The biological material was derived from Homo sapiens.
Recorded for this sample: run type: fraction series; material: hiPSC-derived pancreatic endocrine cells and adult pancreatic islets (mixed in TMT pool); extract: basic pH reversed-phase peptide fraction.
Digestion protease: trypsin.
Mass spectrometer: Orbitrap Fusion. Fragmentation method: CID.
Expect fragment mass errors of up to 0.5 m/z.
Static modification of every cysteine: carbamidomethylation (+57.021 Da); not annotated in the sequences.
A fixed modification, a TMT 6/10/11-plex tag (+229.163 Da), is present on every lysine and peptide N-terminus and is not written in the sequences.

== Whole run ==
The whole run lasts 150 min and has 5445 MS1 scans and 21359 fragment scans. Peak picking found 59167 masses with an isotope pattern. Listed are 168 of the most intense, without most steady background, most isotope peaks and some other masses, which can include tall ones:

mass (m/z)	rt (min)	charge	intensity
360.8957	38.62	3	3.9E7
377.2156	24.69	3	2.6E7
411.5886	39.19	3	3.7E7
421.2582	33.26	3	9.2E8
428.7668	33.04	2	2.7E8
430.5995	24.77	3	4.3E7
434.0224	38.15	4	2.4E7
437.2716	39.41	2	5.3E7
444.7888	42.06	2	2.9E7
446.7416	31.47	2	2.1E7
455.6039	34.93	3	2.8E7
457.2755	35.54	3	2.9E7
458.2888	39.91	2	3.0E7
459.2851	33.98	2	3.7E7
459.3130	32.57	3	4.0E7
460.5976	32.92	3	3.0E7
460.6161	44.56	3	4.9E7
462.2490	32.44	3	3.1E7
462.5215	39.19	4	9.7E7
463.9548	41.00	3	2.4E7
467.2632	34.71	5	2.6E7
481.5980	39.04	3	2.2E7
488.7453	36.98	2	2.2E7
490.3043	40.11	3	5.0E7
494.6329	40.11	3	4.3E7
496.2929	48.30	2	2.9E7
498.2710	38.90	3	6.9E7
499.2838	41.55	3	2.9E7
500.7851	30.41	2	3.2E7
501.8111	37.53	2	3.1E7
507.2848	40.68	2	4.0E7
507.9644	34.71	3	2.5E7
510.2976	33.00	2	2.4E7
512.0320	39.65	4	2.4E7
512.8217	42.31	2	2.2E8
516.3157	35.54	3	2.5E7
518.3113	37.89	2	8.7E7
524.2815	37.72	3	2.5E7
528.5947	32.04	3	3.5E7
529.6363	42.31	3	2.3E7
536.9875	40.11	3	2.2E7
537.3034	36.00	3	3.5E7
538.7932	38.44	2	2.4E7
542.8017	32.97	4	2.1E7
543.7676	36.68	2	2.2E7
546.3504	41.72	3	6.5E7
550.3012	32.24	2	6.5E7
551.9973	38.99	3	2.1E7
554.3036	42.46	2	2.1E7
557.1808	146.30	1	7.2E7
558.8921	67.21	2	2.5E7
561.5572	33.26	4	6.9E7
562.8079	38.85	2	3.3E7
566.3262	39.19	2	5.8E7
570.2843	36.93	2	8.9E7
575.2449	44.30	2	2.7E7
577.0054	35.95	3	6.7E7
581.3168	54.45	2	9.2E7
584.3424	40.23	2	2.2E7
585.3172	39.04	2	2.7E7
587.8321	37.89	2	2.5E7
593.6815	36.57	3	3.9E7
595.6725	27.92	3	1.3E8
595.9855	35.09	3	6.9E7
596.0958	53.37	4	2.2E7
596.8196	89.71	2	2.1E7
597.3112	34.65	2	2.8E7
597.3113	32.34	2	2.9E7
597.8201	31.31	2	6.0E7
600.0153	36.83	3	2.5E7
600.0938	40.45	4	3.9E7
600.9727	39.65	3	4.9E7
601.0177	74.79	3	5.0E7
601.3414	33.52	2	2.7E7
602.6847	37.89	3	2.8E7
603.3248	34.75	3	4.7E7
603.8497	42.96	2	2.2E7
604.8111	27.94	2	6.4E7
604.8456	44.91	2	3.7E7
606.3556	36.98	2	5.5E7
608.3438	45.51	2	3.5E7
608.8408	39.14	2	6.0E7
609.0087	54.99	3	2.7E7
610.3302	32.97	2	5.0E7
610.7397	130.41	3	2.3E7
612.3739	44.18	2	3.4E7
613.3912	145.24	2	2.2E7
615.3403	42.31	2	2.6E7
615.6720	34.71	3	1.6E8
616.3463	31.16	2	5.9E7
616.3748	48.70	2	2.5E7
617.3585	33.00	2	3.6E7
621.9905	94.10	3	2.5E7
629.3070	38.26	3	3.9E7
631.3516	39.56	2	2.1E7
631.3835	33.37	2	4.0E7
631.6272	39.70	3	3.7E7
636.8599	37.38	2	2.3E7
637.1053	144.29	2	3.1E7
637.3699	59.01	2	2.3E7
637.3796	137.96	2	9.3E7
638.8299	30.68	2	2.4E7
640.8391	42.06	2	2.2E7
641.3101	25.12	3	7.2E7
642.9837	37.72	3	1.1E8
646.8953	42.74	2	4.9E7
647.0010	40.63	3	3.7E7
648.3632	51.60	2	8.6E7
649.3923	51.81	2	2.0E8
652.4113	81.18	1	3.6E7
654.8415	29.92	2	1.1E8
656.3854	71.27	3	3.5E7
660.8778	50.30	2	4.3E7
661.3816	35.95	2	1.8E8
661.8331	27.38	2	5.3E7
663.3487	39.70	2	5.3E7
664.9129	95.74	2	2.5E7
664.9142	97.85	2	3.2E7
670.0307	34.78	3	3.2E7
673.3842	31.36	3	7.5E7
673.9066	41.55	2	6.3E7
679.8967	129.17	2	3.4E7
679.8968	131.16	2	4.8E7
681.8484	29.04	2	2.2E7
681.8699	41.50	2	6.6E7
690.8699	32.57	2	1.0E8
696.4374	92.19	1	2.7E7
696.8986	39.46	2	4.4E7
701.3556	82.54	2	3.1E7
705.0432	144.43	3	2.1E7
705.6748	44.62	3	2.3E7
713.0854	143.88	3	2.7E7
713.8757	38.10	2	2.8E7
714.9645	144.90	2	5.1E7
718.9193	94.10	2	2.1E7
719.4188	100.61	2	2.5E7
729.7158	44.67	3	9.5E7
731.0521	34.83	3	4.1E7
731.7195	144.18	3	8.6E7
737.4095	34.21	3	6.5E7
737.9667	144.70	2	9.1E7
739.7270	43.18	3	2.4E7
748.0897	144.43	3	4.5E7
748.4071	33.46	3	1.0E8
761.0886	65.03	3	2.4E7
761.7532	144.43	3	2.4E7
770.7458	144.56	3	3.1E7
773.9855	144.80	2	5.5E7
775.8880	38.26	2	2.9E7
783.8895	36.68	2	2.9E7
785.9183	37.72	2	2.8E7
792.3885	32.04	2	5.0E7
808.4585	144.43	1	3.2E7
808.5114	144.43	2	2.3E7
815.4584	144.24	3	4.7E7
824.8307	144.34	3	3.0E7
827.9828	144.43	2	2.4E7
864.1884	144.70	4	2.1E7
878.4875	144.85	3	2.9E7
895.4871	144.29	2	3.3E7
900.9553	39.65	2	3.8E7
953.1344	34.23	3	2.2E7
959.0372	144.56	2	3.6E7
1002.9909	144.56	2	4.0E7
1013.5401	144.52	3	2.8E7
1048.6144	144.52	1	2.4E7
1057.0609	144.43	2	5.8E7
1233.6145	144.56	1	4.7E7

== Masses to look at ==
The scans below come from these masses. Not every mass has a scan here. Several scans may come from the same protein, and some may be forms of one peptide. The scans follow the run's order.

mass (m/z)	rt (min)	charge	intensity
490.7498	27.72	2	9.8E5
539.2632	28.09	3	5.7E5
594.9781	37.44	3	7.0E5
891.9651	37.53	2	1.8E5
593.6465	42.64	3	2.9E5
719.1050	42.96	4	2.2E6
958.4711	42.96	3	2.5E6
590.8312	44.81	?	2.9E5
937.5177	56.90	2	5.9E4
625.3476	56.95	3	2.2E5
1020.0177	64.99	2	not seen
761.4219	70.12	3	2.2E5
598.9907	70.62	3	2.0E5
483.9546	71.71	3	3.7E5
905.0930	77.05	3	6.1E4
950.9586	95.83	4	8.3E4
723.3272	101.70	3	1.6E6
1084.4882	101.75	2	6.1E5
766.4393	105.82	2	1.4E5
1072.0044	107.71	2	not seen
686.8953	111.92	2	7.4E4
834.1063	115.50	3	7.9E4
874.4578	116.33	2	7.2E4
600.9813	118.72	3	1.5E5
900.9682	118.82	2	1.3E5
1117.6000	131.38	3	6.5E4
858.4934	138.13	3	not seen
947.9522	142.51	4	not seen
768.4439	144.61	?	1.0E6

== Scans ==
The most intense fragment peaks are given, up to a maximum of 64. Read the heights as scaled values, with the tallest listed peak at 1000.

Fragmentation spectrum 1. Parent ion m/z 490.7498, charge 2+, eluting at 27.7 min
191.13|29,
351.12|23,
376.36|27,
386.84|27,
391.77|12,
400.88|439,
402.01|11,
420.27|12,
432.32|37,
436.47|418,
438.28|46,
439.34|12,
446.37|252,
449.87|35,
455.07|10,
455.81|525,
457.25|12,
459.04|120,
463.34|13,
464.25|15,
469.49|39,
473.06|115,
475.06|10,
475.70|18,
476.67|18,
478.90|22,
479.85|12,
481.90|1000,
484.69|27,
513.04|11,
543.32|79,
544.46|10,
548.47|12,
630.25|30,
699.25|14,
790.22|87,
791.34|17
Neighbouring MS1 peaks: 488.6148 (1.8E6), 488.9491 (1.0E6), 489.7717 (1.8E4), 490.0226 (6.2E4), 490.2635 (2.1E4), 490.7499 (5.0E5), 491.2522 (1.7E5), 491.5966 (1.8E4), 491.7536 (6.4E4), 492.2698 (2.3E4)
Potential peptides:
1. EALSCTA | probable, 85%
From: Inactive hydroxysteroid dehydrogenase-like protein 1 (HSDL1, Q3SXM5)
Ions assigned:
mz,ion
191.13,y2
351.12,y3
438.28,y4
439.34,y4+i
481.90,prec-H2O^2
543.32,b3
544.46,b3+i
630.25,b4
790.22,b5
791.34,b5+i

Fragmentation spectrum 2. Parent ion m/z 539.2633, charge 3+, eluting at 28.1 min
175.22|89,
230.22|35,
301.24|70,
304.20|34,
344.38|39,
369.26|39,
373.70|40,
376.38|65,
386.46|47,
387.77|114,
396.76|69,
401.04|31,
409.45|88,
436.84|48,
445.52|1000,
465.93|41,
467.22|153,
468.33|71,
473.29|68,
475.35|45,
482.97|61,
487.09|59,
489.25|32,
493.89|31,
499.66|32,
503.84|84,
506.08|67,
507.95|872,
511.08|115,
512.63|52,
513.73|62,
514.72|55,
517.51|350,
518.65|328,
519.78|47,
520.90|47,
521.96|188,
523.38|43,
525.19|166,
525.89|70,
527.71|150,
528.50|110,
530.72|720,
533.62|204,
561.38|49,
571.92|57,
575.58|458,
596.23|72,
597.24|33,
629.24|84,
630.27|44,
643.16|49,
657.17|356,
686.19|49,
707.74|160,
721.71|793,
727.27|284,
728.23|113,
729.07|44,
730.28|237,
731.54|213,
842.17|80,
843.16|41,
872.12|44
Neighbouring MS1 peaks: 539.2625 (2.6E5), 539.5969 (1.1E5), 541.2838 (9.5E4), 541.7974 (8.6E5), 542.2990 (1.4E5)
Potential peptides:
1. RPYQDMEYER | secure, 99%
From: Isoform 5 of RNA-binding protein 10 (RBM10, P98175-5)
Ions assigned:
mz,ion
175.22,y1
304.20,y2
386.46,b1
387.77,b4^2
445.52,b5^2
467.22,y3
511.08,b6^2
533.62,prec-H2O^3
575.58,b7^2
596.23,y4
597.24,y4+i
629.24,b3-NH3
630.27,b3-NH3+i
657.17,b8^2
721.71,b9^2
727.27,y5
728.23,y5+i

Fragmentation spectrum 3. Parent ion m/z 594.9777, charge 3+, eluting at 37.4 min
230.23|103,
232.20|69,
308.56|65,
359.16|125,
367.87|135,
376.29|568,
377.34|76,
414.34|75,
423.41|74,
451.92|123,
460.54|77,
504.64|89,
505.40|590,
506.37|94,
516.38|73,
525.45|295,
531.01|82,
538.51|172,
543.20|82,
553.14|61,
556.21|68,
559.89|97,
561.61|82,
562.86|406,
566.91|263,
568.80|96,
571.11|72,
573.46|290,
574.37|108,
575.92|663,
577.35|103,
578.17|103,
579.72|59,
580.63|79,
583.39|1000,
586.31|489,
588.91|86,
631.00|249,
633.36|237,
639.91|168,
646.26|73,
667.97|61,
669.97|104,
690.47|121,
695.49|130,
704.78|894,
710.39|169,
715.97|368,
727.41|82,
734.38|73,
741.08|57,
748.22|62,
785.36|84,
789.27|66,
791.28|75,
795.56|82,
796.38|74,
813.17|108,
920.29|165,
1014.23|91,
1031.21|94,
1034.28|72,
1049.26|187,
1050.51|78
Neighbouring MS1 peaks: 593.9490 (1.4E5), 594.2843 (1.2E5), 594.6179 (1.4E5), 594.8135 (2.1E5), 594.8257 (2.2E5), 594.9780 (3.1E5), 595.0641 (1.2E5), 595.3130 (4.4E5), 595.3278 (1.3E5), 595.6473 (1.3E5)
Potential peptides:
1. MVTETEETQEK | secure, 99%
From: Splicing regulator SDE2 (SDE2, Q6IQ49)
Ions assigned:
mz,ion
367.87,y4^2
376.29,y1
377.34,y1+i
423.41,y5-H2O^2
451.92,b6-H2O^2
505.40,y2
506.37,y2+i
516.38,b7-H2O^2
525.45,b7^2
566.91,b8-H2O^2
575.92,b8^2
631.00,b9-H2O^2
633.36,y3
639.91,b9^2
690.47,b4
695.49,b10-H2O^2
704.78,b10^2
734.38,y4
791.28,b5
920.29,b6

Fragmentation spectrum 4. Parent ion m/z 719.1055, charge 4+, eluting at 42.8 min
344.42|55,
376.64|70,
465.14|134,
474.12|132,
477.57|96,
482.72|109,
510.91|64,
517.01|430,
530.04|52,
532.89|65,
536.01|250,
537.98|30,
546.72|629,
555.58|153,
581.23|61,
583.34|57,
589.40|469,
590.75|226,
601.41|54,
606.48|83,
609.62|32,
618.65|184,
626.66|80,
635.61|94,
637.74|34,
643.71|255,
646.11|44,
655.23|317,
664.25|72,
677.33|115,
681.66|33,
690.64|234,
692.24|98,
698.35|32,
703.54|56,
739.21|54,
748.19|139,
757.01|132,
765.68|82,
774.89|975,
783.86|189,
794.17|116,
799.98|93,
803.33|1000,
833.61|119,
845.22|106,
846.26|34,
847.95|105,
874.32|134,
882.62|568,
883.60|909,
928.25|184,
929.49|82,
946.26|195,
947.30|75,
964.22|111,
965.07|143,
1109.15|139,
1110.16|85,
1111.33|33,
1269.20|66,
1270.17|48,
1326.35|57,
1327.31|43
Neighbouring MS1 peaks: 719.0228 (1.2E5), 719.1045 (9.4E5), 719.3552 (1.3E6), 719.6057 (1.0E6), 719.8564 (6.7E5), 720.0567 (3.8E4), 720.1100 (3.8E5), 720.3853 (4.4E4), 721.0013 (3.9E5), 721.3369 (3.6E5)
Potential peptides:
1. NPCDETYCGPAAESEKETK | secure, 99%
From: Carboxypeptidase B (CPB1, P15086)
Ions assigned:
mz,ion
344.42,b1
477.57,y2
517.01,y10^3
536.01,y11^3
546.72,y5^2
589.40,y12^3 or y3-NH3
601.41,b3
606.48,y3
643.71,y13^3
655.23,y7^2 or b9-H2O^2
677.33,y14^3
690.64,y8^2
698.35,b4-H2O
703.54,b10-H2O^2
748.19,b11^2
765.68,y10-H2O^2
774.89,y10^2
794.17,y11-H2O^2
803.33,y11^2
845.22,b5
846.26,b5+i
847.95,b13^2
882.62,b14-H2O^2 or y12^2
928.25,b6-H2O
946.26,b6
947.30,b6+i
1326.35,b9
1327.31,b9+i

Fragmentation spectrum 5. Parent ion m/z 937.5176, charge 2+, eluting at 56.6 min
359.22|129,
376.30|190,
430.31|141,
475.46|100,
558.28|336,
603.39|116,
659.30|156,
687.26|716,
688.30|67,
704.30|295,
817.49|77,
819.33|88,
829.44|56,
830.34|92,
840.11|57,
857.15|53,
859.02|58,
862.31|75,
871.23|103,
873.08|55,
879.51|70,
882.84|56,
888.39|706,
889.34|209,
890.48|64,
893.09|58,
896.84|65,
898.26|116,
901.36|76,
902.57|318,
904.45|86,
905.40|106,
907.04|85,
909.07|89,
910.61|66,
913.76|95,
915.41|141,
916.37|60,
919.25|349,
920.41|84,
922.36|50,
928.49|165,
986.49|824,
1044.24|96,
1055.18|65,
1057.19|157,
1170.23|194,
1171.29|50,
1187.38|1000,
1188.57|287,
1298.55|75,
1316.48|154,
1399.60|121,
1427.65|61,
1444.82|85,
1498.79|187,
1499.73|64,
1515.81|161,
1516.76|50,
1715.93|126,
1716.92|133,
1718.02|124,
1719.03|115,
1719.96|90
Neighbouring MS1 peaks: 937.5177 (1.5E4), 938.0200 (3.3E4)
Potential peptides:
1. EAQEPSDAITQVK | secure, 99%
From: Brefeldin A-inhibited guanine nucleotide-exchange protein 3 (ARFGEF3, Q5TH69)
Ions assigned:
mz,ion
359.22,b1
376.30,y1
430.31,b2
475.46,y2
558.28,b3
603.39,y3
659.30,a4
687.26,b4
688.30,b4+i
704.30,y4
817.49,y5
871.23,b6
888.39,y6
889.34,y6+i
928.49,prec-H2O^2
986.49,b7
1057.19,b8
1187.38,y9
1188.57,y9+i
1298.55,y10-H2O
1316.48,y10
1399.60,b11
1427.65,y11-NH3
1444.82,y11
1498.79,b12 or y12-NH3
1515.81,y12
1516.76,y12+i

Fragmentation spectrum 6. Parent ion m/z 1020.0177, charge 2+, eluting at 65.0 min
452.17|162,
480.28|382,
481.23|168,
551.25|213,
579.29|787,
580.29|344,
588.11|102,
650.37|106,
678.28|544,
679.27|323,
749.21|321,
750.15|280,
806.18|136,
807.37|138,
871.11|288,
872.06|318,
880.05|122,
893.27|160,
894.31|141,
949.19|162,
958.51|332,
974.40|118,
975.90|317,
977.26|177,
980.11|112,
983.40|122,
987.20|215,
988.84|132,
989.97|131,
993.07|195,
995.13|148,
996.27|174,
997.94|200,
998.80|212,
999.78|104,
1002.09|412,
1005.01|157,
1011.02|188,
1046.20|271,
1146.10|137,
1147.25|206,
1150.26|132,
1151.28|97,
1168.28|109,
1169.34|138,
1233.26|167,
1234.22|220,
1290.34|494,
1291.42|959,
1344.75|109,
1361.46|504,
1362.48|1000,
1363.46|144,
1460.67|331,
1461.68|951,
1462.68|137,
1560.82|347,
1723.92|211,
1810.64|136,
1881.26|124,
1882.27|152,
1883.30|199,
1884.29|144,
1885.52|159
Potential peptides:
1. SYVVAGSTSSPSVSYYR | secure, 99%
From: Phosphoinositide 3-kinase regulatory subunit 4 (PIK3R4, Q99570)
Ions assigned:
mz,ion
452.17,a2
480.28,b2
481.23,b2+i
551.25,a3
579.29,b3
580.29,b3+i
588.11,y4
650.37,a4
678.28,b4
749.21,b5
806.18,b6
871.11,y7
893.27,b7
958.51,y8
1011.02,prec-H2O^2
1168.28,b10
1233.26,y11
1290.34,y12
1361.46,y13
1460.67,y14

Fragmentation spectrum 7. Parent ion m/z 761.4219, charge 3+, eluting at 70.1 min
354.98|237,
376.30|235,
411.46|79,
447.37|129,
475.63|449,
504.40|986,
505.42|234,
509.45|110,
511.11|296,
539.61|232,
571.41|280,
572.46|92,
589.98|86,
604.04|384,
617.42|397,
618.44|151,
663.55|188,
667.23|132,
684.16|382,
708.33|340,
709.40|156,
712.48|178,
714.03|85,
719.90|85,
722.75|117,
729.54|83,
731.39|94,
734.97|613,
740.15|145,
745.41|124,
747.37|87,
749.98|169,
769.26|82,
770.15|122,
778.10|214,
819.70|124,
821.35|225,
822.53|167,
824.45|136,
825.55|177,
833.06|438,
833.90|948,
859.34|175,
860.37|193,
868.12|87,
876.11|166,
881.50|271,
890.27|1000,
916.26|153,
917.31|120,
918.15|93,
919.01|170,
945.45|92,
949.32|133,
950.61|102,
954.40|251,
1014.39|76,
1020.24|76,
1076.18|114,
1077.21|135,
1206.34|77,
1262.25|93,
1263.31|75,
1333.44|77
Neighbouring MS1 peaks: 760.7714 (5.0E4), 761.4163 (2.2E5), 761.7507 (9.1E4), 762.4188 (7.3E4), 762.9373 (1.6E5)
Potential peptides: no peptide assigned

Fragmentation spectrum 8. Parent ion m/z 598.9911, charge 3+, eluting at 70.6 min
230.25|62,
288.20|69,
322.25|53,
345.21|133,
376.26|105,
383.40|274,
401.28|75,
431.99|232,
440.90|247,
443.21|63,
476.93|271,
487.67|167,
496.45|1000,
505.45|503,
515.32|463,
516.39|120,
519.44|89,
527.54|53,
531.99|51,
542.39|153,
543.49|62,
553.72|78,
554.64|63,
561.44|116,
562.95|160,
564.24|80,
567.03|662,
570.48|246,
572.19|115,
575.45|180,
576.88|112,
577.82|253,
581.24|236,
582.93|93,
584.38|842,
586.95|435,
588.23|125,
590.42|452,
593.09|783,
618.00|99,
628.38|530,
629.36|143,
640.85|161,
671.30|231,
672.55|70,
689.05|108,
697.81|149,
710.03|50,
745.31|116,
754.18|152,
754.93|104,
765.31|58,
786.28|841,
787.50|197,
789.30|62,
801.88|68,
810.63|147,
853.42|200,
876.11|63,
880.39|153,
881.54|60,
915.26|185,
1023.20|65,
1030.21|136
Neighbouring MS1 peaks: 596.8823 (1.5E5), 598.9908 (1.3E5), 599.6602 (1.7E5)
Potential peptides:
1. VNVEDEN[+0.9840]HINIIR | secure, 99%
From: Carboxypeptidase B (CPB1, P15086)
Ions assigned:
mz,ion
288.20,y2
383.40,y6^2
401.28,y3
440.90,y7^2
443.21,b2
505.45,y8^2
515.32,y4
516.39,y4+i
542.39,b3
543.49,b3+i
553.72,y9-H2O^2
562.95,y9^2
584.38,b8^2
593.09,prec-H2O^3
628.38,y5
629.36,y5+i
640.85,b9^2
671.30,b4
697.81,b10^2
745.31,b11-H2O^2
754.18,b11^2
765.31,y6
786.28,b5
801.88,b12-H2O^2
880.39,y7
881.54,y7+i
915.26,b6

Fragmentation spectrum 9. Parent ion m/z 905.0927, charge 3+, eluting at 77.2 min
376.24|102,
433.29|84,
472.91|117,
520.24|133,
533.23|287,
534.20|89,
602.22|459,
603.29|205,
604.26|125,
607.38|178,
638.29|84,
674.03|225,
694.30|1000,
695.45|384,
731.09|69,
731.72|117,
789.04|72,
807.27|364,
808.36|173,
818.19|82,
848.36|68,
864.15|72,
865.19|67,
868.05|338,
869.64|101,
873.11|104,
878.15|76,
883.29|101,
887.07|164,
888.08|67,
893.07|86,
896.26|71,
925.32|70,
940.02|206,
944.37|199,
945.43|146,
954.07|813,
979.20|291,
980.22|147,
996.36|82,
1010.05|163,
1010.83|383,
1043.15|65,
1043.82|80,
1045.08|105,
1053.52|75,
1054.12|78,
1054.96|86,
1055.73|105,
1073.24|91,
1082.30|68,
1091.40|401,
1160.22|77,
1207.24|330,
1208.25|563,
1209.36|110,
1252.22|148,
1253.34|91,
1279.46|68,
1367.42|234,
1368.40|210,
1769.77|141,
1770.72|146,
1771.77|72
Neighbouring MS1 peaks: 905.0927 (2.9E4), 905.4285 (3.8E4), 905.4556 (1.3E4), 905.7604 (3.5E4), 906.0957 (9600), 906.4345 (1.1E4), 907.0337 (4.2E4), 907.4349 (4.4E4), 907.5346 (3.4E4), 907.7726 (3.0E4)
Potential peptides:
1. TSDAPYDSADDWSEHISSSGK | secure, 99%
From: WW domain-containing adapter protein with coiled-coil (WAC, Q9BTA9)
Ions assigned:
mz,ion
376.24,y1
433.29,y2
472.91,y7^2
520.24,y3
533.23,b3
534.20,b3+i
607.38,y4
674.03,y10^2
694.30,y5
695.45,y5+i
731.72,y11^2
807.27,y6
808.36,y6+i
864.15,b6
868.05,y14^2
925.32,y15^2
944.37,y7
945.43,y7+i
954.07,b15^2
979.20,b7
980.22,b7+i
1010.83,b16^2
1045.08,b17-H2O^2
1054.12,b17^2
1055.73,y17^2
1073.24,y8
1091.40,y18^2
1252.22,b10
1253.34,b10+i
1367.42,b11
1368.40,b11+i
1769.77,b14
1770.72,b14+i

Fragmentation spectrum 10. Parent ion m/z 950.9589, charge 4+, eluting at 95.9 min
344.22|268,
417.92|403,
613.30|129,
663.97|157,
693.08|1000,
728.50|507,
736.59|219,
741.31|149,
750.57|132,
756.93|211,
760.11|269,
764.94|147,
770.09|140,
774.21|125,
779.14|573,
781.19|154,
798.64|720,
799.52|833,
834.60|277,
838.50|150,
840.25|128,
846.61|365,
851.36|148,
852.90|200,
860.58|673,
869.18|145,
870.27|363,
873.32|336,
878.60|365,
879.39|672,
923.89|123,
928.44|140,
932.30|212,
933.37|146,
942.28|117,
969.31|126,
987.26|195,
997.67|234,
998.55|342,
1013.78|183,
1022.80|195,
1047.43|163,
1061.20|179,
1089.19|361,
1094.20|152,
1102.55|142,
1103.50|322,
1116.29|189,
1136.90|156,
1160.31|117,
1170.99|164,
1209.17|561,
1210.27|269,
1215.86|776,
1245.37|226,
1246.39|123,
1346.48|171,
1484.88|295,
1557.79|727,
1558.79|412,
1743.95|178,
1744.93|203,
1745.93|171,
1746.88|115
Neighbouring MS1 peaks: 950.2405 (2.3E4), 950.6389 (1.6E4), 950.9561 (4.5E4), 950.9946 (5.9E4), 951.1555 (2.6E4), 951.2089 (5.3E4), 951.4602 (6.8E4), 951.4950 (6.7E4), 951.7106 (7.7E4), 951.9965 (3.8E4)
Potential peptides:
1. YGYFLNEETNSCVTHCPDGSYQDTKK | secure, 99%
From: Proprotein convertase subtilisin/kexin type 5 (PCSK5, Q92824)
Ions assigned:
mz,ion
417.92,y3^2
613.30,b3
693.08,y8^2
750.57,y9^2
760.11,b4
781.19,y16^3
834.60,y3
852.90,y18^3
873.32,b5
969.31,b6-H2O
987.26,b6
1022.80,b15^2
1047.43,y14^2
1116.29,b7
1170.99,y16^2
1209.17,b18^2
1245.37,b8
1246.39,b8+i
1346.48,b9

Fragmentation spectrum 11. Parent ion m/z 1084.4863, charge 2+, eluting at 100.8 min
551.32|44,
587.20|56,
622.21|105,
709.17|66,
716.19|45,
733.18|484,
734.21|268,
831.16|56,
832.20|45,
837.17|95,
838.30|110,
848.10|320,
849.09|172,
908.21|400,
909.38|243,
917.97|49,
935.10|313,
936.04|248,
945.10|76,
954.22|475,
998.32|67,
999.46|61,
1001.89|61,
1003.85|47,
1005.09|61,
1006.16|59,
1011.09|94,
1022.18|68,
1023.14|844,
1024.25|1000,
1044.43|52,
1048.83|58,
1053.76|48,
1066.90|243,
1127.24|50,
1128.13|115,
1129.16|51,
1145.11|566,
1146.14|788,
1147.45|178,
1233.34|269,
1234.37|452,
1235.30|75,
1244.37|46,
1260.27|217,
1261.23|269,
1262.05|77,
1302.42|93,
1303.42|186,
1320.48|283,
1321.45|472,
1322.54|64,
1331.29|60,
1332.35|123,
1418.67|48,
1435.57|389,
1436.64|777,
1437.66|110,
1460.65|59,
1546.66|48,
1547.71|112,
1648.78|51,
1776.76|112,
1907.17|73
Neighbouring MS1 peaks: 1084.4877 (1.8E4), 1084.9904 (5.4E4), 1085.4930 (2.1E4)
Potential peptides:
1. SFSASQADPLSDPDQMNE | secure, 99%
From: Pro-glucagon (GCG, P01275)
Ions assigned:
mz,ion
551.32,b3
622.21,b4
709.17,b5
716.19,y6-NH3
733.18,y6
734.21,y6+i
831.16,y7-NH3
837.17,b6
848.10,y7
849.09,y7+i
908.21,b7
909.38,b7+i
917.97,y8-NH3
935.10,y8
1005.09,b8-H2O
1023.14,b8
1127.24,y10-H2O
1128.13,y10-NH3
1129.16,y10-NH3+i
1145.11,y10
1233.34,b10
1260.27,y11
1302.42,b11-H2O
1303.42,b11-NH3
1320.48,b11
1331.29,y12
1435.57,b12

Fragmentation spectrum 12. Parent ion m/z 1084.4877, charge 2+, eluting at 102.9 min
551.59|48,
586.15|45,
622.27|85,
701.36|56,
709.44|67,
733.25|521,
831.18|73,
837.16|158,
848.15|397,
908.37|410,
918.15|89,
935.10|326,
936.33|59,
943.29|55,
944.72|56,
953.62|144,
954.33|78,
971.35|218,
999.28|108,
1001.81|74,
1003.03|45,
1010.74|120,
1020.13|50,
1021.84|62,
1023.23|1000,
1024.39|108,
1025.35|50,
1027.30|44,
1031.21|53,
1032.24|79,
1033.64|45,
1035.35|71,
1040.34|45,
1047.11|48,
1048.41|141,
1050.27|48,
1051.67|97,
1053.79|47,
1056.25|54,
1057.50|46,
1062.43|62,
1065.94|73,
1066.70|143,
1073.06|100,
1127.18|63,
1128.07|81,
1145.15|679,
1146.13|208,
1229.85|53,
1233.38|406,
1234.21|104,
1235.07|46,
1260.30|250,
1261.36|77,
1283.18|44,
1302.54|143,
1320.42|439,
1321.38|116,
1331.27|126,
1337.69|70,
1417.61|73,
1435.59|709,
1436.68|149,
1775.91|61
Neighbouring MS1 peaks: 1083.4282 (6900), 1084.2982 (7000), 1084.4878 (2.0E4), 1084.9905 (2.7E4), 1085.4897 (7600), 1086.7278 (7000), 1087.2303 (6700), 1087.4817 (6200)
Same precursor as scan 11, but 2 min later. The peaks in common include that scan's b11, b12, y6, y7, y8, y10, y11 and y12.
Potential peptides:
1. SFSASQADPLSDPDQMNE | secure, 99%
From: Pro-glucagon (GCG, P01275)
Ions assigned:
mz,ion
622.27,b4
733.25,y6
831.18,y7-NH3
837.16,b6
848.15,y7
908.37,b7
918.15,y8-NH3
935.10,y8
1023.23,b8
1024.39,b8+i
1031.21,y9-NH3
1048.41,y9
1127.18,y10-H2O
1145.15,y10
1146.13,y10+i
1233.38,b10
1234.21,b10+i
1260.30,y11
1261.36,y11+i
1302.54,b11-H2O
1320.42,b11
1321.38,b11+i
1331.27,y12
1417.61,b12-H2O
1435.59,b12
1436.68,b12+i

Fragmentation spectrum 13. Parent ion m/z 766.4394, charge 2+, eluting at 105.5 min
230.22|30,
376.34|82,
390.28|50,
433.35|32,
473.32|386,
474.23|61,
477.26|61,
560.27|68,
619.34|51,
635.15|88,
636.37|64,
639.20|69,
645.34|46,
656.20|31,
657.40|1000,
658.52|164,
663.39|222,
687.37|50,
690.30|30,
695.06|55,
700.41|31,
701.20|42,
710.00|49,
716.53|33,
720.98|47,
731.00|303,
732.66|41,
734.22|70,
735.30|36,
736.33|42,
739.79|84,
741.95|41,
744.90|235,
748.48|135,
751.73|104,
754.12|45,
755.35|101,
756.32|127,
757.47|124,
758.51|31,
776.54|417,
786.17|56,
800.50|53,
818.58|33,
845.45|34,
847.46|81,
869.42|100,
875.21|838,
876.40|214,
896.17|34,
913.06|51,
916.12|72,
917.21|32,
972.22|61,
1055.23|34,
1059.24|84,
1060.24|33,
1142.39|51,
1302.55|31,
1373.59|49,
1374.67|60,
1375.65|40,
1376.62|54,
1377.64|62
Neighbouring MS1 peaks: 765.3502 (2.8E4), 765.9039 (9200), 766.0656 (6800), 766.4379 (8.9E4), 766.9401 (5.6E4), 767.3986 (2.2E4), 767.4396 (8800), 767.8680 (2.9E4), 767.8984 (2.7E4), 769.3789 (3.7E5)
Potential peptides:
1. CSWLVPSPK | secure, 99%
From: Inactive hydroxysteroid dehydrogenase-like protein 1 (HSDL1, Q3SXM5)
Ions assigned:
mz,ion
376.34,y1
390.28,b1
473.32,y2
474.23,y2+i
477.26,b2
560.27,y3
635.15,a3
645.34,b3-H2O
657.40,y4
658.52,y4+i
663.39,b3
748.48,a4
756.32,y5
776.54,b4
847.46,a5
869.42,y6
875.21,b5
876.40,b5+i
1059.24,b7
1060.24,b7+i

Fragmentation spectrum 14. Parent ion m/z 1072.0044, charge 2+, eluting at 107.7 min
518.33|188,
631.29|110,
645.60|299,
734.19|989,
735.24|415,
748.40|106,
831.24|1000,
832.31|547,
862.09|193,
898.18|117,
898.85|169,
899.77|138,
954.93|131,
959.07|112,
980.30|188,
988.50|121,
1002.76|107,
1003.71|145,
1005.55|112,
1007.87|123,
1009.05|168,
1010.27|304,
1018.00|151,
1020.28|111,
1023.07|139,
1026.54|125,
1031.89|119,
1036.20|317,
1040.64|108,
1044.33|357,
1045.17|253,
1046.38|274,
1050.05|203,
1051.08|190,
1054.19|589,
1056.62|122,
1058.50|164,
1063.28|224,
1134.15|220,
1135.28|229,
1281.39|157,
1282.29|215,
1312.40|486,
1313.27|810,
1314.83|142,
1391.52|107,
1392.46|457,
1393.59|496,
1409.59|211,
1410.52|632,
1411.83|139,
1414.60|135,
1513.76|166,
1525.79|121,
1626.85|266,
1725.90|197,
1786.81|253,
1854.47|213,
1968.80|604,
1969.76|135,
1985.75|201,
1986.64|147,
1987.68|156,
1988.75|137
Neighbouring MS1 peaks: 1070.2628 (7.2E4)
Potential peptides:
1. QCTDQFGMDTVLVEDR | probable, 90%
From: Glycosaminoglycan xylosylkinase (FAM20B, O75063)
Ions assigned:
mz,ion
631.29,y5
734.19,b4
735.24,b4+i
831.24,y7
832.31,y7+i
1281.39,y11
1312.40,b9
1391.52,y12-H2O
1409.59,y12
1968.80,b15
1969.76,b15+i

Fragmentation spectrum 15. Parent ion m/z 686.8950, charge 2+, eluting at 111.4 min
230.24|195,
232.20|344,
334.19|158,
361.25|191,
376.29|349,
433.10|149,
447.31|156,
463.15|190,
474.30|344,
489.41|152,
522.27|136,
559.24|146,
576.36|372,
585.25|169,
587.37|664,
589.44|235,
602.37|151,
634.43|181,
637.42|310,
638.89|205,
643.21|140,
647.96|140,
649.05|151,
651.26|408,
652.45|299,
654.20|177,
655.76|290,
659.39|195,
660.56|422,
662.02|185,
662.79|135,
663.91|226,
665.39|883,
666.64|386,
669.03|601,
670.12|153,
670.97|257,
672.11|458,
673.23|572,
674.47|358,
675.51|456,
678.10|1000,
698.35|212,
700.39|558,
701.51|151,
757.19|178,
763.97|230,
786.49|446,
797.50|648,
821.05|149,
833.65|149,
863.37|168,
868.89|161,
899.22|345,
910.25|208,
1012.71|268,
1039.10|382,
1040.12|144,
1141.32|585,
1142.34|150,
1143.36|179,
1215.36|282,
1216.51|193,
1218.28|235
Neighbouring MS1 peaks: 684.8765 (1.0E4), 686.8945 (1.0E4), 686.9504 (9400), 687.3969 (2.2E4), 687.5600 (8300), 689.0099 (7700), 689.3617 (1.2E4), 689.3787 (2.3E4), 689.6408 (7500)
Potential peptides:
1. MLLLPSAADGR | secure, 99%
From: DnaJ homolog subfamily C member 2 (DNAJC2, Q99543)
Ions assigned:
mz,ion
232.20,y2
361.25,b1
474.30,b2
489.41,y5
559.24,a3 or y6-NH3
576.36,y6
587.37,b3
673.23,y7
678.10,prec-H2O^2
700.39,b4
701.51,b4+i
786.49,y8
797.50,b5
899.22,y9
1012.71,y10

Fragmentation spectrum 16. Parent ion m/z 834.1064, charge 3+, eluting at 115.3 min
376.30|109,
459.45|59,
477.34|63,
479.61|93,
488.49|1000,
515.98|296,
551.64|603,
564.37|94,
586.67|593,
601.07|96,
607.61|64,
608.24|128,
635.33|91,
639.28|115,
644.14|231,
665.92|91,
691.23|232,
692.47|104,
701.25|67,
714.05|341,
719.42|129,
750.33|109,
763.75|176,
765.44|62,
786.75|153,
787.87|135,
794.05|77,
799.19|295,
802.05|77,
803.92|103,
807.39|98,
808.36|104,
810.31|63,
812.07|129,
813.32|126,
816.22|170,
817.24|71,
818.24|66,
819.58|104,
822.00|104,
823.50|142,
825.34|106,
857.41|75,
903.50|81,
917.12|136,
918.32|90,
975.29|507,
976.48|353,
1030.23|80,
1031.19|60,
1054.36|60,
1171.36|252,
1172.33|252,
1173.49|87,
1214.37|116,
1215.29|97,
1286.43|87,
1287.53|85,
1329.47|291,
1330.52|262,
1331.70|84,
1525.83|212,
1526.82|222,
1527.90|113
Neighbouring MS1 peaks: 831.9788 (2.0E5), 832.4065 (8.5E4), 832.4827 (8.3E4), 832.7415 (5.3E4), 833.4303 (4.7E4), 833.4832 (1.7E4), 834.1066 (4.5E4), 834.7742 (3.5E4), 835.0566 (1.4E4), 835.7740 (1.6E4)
Potential peptides:
1. M[+15.9949]GGEAPELALDPVPQDASTK | secure, 99%
From: Apoptosis regulator BAX (BAX, Q07812)
Ions assigned:
mz,ion
477.34,y2
488.49,y7^2
564.37,y3
586.67,y9^2
608.24,b10^2
635.33,y4
644.14,y10^2
691.23,b5
714.05,b12^2
750.33,y5
763.75,b13^2
812.07,b14^2
857.41,y14^2
917.12,b7
918.32,b7+i
975.29,y7
976.48,y7+i
1030.23,b8
1031.19,b8+i
1171.36,y9
1214.37,b10
1215.29,b10+i
1286.43,y10
1287.53,y10+i
1329.47,b11
1330.52,b11+i

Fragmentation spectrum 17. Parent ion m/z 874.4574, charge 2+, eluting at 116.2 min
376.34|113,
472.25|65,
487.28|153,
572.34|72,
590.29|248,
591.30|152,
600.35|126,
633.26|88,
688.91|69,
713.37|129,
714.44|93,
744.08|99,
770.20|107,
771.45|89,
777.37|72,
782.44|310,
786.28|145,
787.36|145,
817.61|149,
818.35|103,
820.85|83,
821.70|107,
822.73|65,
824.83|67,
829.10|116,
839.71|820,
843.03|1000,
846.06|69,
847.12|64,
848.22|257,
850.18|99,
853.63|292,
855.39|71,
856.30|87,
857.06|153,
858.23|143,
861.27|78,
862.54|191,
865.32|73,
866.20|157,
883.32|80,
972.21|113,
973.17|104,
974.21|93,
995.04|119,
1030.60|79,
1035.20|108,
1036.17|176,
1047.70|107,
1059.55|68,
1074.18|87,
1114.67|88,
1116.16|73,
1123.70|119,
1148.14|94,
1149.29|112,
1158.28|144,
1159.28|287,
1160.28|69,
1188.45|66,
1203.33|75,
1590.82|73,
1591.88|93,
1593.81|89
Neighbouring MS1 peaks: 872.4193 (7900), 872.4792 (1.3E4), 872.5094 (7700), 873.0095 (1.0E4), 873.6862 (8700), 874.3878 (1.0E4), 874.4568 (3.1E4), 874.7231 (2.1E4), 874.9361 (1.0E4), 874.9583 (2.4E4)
Potential peptides:
1. EQLLGICDAALCR | favoured, 65%
From: Single-strand selective monofunctional uracil DNA glycosylase (SMUG1, Q53HV7), if the peptide is right
Ions assigned:
mz,ion
487.28,b2
590.29,y5
600.35,b3
713.37,b4
865.32,y7

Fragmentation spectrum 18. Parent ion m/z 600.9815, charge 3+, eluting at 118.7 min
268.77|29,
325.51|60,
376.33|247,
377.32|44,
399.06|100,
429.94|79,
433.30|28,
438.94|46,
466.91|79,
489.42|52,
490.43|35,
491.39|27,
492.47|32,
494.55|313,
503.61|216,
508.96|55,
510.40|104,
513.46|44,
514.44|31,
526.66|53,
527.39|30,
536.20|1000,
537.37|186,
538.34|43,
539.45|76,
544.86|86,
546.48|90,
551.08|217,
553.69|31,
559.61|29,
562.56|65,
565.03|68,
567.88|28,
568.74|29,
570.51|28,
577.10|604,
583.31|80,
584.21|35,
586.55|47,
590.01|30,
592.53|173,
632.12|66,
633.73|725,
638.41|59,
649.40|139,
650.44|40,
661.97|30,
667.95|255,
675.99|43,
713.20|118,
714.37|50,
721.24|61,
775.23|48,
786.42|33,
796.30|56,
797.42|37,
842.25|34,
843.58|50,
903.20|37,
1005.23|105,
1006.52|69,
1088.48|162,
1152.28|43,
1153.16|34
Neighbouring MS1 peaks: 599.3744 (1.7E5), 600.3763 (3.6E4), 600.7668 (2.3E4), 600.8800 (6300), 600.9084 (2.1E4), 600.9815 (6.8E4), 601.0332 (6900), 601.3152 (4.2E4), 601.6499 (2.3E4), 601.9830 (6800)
Potential peptides:
1. ESPTMTEFLCK | secure, 99%
From: 1-acyl-sn-glycerol-3-phosphate acyltransferase epsilon (AGPAT5, Q9NUQ2)
Ions assigned:
mz,ion
376.33,y1
377.32,y1+i
399.06,y4^2
494.55,b7-H2O^2
503.61,b7^2
536.20,y2
537.37,y2+i
577.10,b8^2
633.73,b9^2
649.40,y3
650.44,y3+i
713.20,b10^2 or y10-H2O^2
775.23,b5
796.30,y4
797.42,y4+i
1005.23,b7

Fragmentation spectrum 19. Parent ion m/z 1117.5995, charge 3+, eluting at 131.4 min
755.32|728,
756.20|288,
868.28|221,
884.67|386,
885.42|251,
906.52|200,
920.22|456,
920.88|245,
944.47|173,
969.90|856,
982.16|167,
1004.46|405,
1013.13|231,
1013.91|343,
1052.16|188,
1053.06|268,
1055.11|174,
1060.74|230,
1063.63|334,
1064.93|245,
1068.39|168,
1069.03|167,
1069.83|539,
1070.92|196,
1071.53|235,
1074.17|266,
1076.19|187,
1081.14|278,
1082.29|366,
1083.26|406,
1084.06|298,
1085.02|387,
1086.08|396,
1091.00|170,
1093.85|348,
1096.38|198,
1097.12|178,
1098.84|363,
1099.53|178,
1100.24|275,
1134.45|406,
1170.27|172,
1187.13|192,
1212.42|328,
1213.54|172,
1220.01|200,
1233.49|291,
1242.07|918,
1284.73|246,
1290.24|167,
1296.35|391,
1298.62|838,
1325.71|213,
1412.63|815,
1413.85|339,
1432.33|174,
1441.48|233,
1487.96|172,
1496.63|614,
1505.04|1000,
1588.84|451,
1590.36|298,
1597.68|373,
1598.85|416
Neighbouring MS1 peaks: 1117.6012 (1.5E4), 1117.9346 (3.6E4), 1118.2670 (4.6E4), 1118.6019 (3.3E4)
Potential peptides:
1. IQCQGGASRPVIGTNAVSIETNIPLQQGGR | secure, 99%
From: Disintegrin and metalloproteinase domain-containing protein 12 (ADAM12, O43184)
Ions assigned:
mz,ion
755.32,y7
756.20,y7+i
868.28,y8
884.67,b15^2
920.22,b16^2
944.47,b7
969.90,b17^2
1013.91,b18^2
1069.83,b19^2
1082.29,y21^2
1134.45,b20^2
1212.42,y11
1213.54,y11+i
1242.07,b22^2
1284.73,b10
1296.35,y26^2
1298.62,b23^2
1325.71,y12
1412.63,y13
1496.63,b12
1505.04,y29^2
1588.84,b29^2

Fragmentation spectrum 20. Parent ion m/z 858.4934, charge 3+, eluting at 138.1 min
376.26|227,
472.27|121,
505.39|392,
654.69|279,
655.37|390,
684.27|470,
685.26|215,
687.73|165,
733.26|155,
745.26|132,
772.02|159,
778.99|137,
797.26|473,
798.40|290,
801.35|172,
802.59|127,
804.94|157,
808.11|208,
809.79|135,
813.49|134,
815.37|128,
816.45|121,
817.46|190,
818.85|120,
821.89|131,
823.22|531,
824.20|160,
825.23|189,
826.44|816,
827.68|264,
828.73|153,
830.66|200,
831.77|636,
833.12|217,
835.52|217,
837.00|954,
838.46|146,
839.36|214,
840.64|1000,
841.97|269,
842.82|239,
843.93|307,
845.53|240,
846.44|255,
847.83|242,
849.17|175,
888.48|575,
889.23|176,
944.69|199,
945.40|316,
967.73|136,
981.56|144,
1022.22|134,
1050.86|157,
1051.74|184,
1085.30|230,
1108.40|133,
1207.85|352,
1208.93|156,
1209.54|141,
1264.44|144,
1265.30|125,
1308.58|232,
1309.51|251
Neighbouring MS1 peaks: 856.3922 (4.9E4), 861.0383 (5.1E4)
Potential peptides:
1. QNPDIPQLEPSDYLKK as its M+1 isotope | secure, 99%
From: Peroxisomal bifunctional enzyme (EHHADH, Q08426)
Ions assigned:
mz,ion
376.26,y1
472.27,b2
505.39,y4^2
684.27,b4
685.26,b4+i
733.26,y2
797.26,b5
798.40,b5+i
846.44,y3
888.48,y11^2
945.40,y12^2
1022.22,b7
1050.86,y14^2
1108.40,y15^2
1264.44,b9
1265.30,b9+i
1308.58,y7

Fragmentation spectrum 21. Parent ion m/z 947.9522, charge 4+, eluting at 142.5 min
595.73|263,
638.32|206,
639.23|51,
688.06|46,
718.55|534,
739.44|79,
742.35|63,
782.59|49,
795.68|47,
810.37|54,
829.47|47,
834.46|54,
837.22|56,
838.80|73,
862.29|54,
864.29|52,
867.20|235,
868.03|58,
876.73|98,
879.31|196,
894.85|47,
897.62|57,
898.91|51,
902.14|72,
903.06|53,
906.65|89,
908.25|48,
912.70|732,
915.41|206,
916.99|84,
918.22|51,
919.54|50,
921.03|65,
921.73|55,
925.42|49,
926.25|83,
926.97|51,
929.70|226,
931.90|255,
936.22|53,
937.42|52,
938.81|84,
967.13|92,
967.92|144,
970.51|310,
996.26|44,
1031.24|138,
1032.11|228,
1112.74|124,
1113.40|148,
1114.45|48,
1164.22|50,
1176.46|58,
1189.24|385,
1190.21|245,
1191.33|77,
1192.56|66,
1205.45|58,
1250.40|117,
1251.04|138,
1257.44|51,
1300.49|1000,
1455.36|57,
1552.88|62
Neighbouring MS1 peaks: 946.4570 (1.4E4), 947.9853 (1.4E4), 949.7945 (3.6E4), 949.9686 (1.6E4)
Potential peptides:
1. KAESQCLCPSGWAGAYCDVPNVSCDIAASR as its M+1 isotope | probable, 85%
From: Neurogenic locus notch homolog protein 2 (NOTCH2, Q04721)
Ions assigned:
mz,ion
638.32,b7^2
718.55,b8^2
810.37,b10^2
879.31,y8
931.90,b12^2
967.92,b13^2
1113.40,b16^2
1189.24,y11
1190.21,y11+i
1251.04,b18^2
1300.49,b19^2
1455.36,b22^2

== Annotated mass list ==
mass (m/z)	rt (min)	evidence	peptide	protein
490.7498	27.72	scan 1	EALSCTA	HSDL1
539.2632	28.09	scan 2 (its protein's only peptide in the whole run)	RPYQDMEYER	RBM10 (rests on one peptide)
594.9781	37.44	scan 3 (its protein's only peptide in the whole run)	MVTETEETQEK	SDE2 (rests on one peptide)
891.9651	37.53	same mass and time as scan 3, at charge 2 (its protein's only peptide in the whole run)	MVTETEETQEK	SDE2 (rests on one peptide)
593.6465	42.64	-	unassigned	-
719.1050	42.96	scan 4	NPCDETYCGPAAESEKETK	CPB1
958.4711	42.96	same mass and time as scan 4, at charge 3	NPCDETYCGPAAESEKETK	CPB1
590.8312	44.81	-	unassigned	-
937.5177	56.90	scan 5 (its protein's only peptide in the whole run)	EAQEPSDAITQVK	ARFGEF3 (rests on one peptide)
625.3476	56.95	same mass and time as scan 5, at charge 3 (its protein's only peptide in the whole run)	EAQEPSDAITQVK	ARFGEF3 (rests on one peptide)
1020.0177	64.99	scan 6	SYVVAGSTSSPSVSYYR	PIK3R4
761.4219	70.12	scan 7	unassigned	-
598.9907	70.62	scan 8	VNVEDEN[+0.9840]HINIIR	CPB1
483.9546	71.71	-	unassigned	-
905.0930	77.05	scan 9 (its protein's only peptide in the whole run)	TSDAPYDSADDWSEHISSSGK	WAC (rests on one peptide)
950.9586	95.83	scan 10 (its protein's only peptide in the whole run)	YGYFLNEETNSCVTHCPDGSYQDTKK	PCSK5 (rests on one peptide)
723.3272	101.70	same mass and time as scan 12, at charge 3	SFSASQADPLSDPDQMNE	GCG
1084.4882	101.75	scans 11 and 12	SFSASQADPLSDPDQMNE	GCG
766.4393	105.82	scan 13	CSWLVPSPK	HSDL1
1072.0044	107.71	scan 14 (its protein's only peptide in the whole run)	QCTDQFGMDTVLVEDR	FAM20B (rests on one peptide)
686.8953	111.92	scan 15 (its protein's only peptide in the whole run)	MLLLPSAADGR	DNAJC2 (rests on one peptide)
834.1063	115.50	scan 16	M[+15.9949]GGEAPELALDPVPQDASTK	BAX
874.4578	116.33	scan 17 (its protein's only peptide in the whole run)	EQLLGICDAALCR (uncertain)	SMUG1, if the peptide is right (rests on one peptide)
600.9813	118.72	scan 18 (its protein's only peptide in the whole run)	ESPTMTEFLCK	AGPAT5 (rests on one peptide)
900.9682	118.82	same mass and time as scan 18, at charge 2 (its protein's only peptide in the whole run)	ESPTMTEFLCK	AGPAT5 (rests on one peptide)
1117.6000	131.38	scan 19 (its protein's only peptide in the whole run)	IQCQGGASRPVIGTNAVSIETNIPLQQGGR	ADAM12 (rests on one peptide)
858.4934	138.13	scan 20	QNPDIPQLEPSDYLKK as its M+1 isotope	EHHADH
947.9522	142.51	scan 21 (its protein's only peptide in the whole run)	KAESQCLCPSGWAGAYCDVPNVSCDIAASR as its M+1 isotope	NOTCH2 (rests on one peptide)
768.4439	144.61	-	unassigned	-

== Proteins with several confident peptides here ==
- Scans 1 and 13: 2 peptides of Inactive hydroxysteroid dehydrogenase-like protein 1 (HSDL1, Q3SXM5). These scans cover residues 265-273 and 324-330 of its 330 residues.
- Scans 4 and 8: 2 peptides of Carboxypeptidase B (CPB1, P15086). These scans cover residues 30-42 and 266-284 of its 417 residues.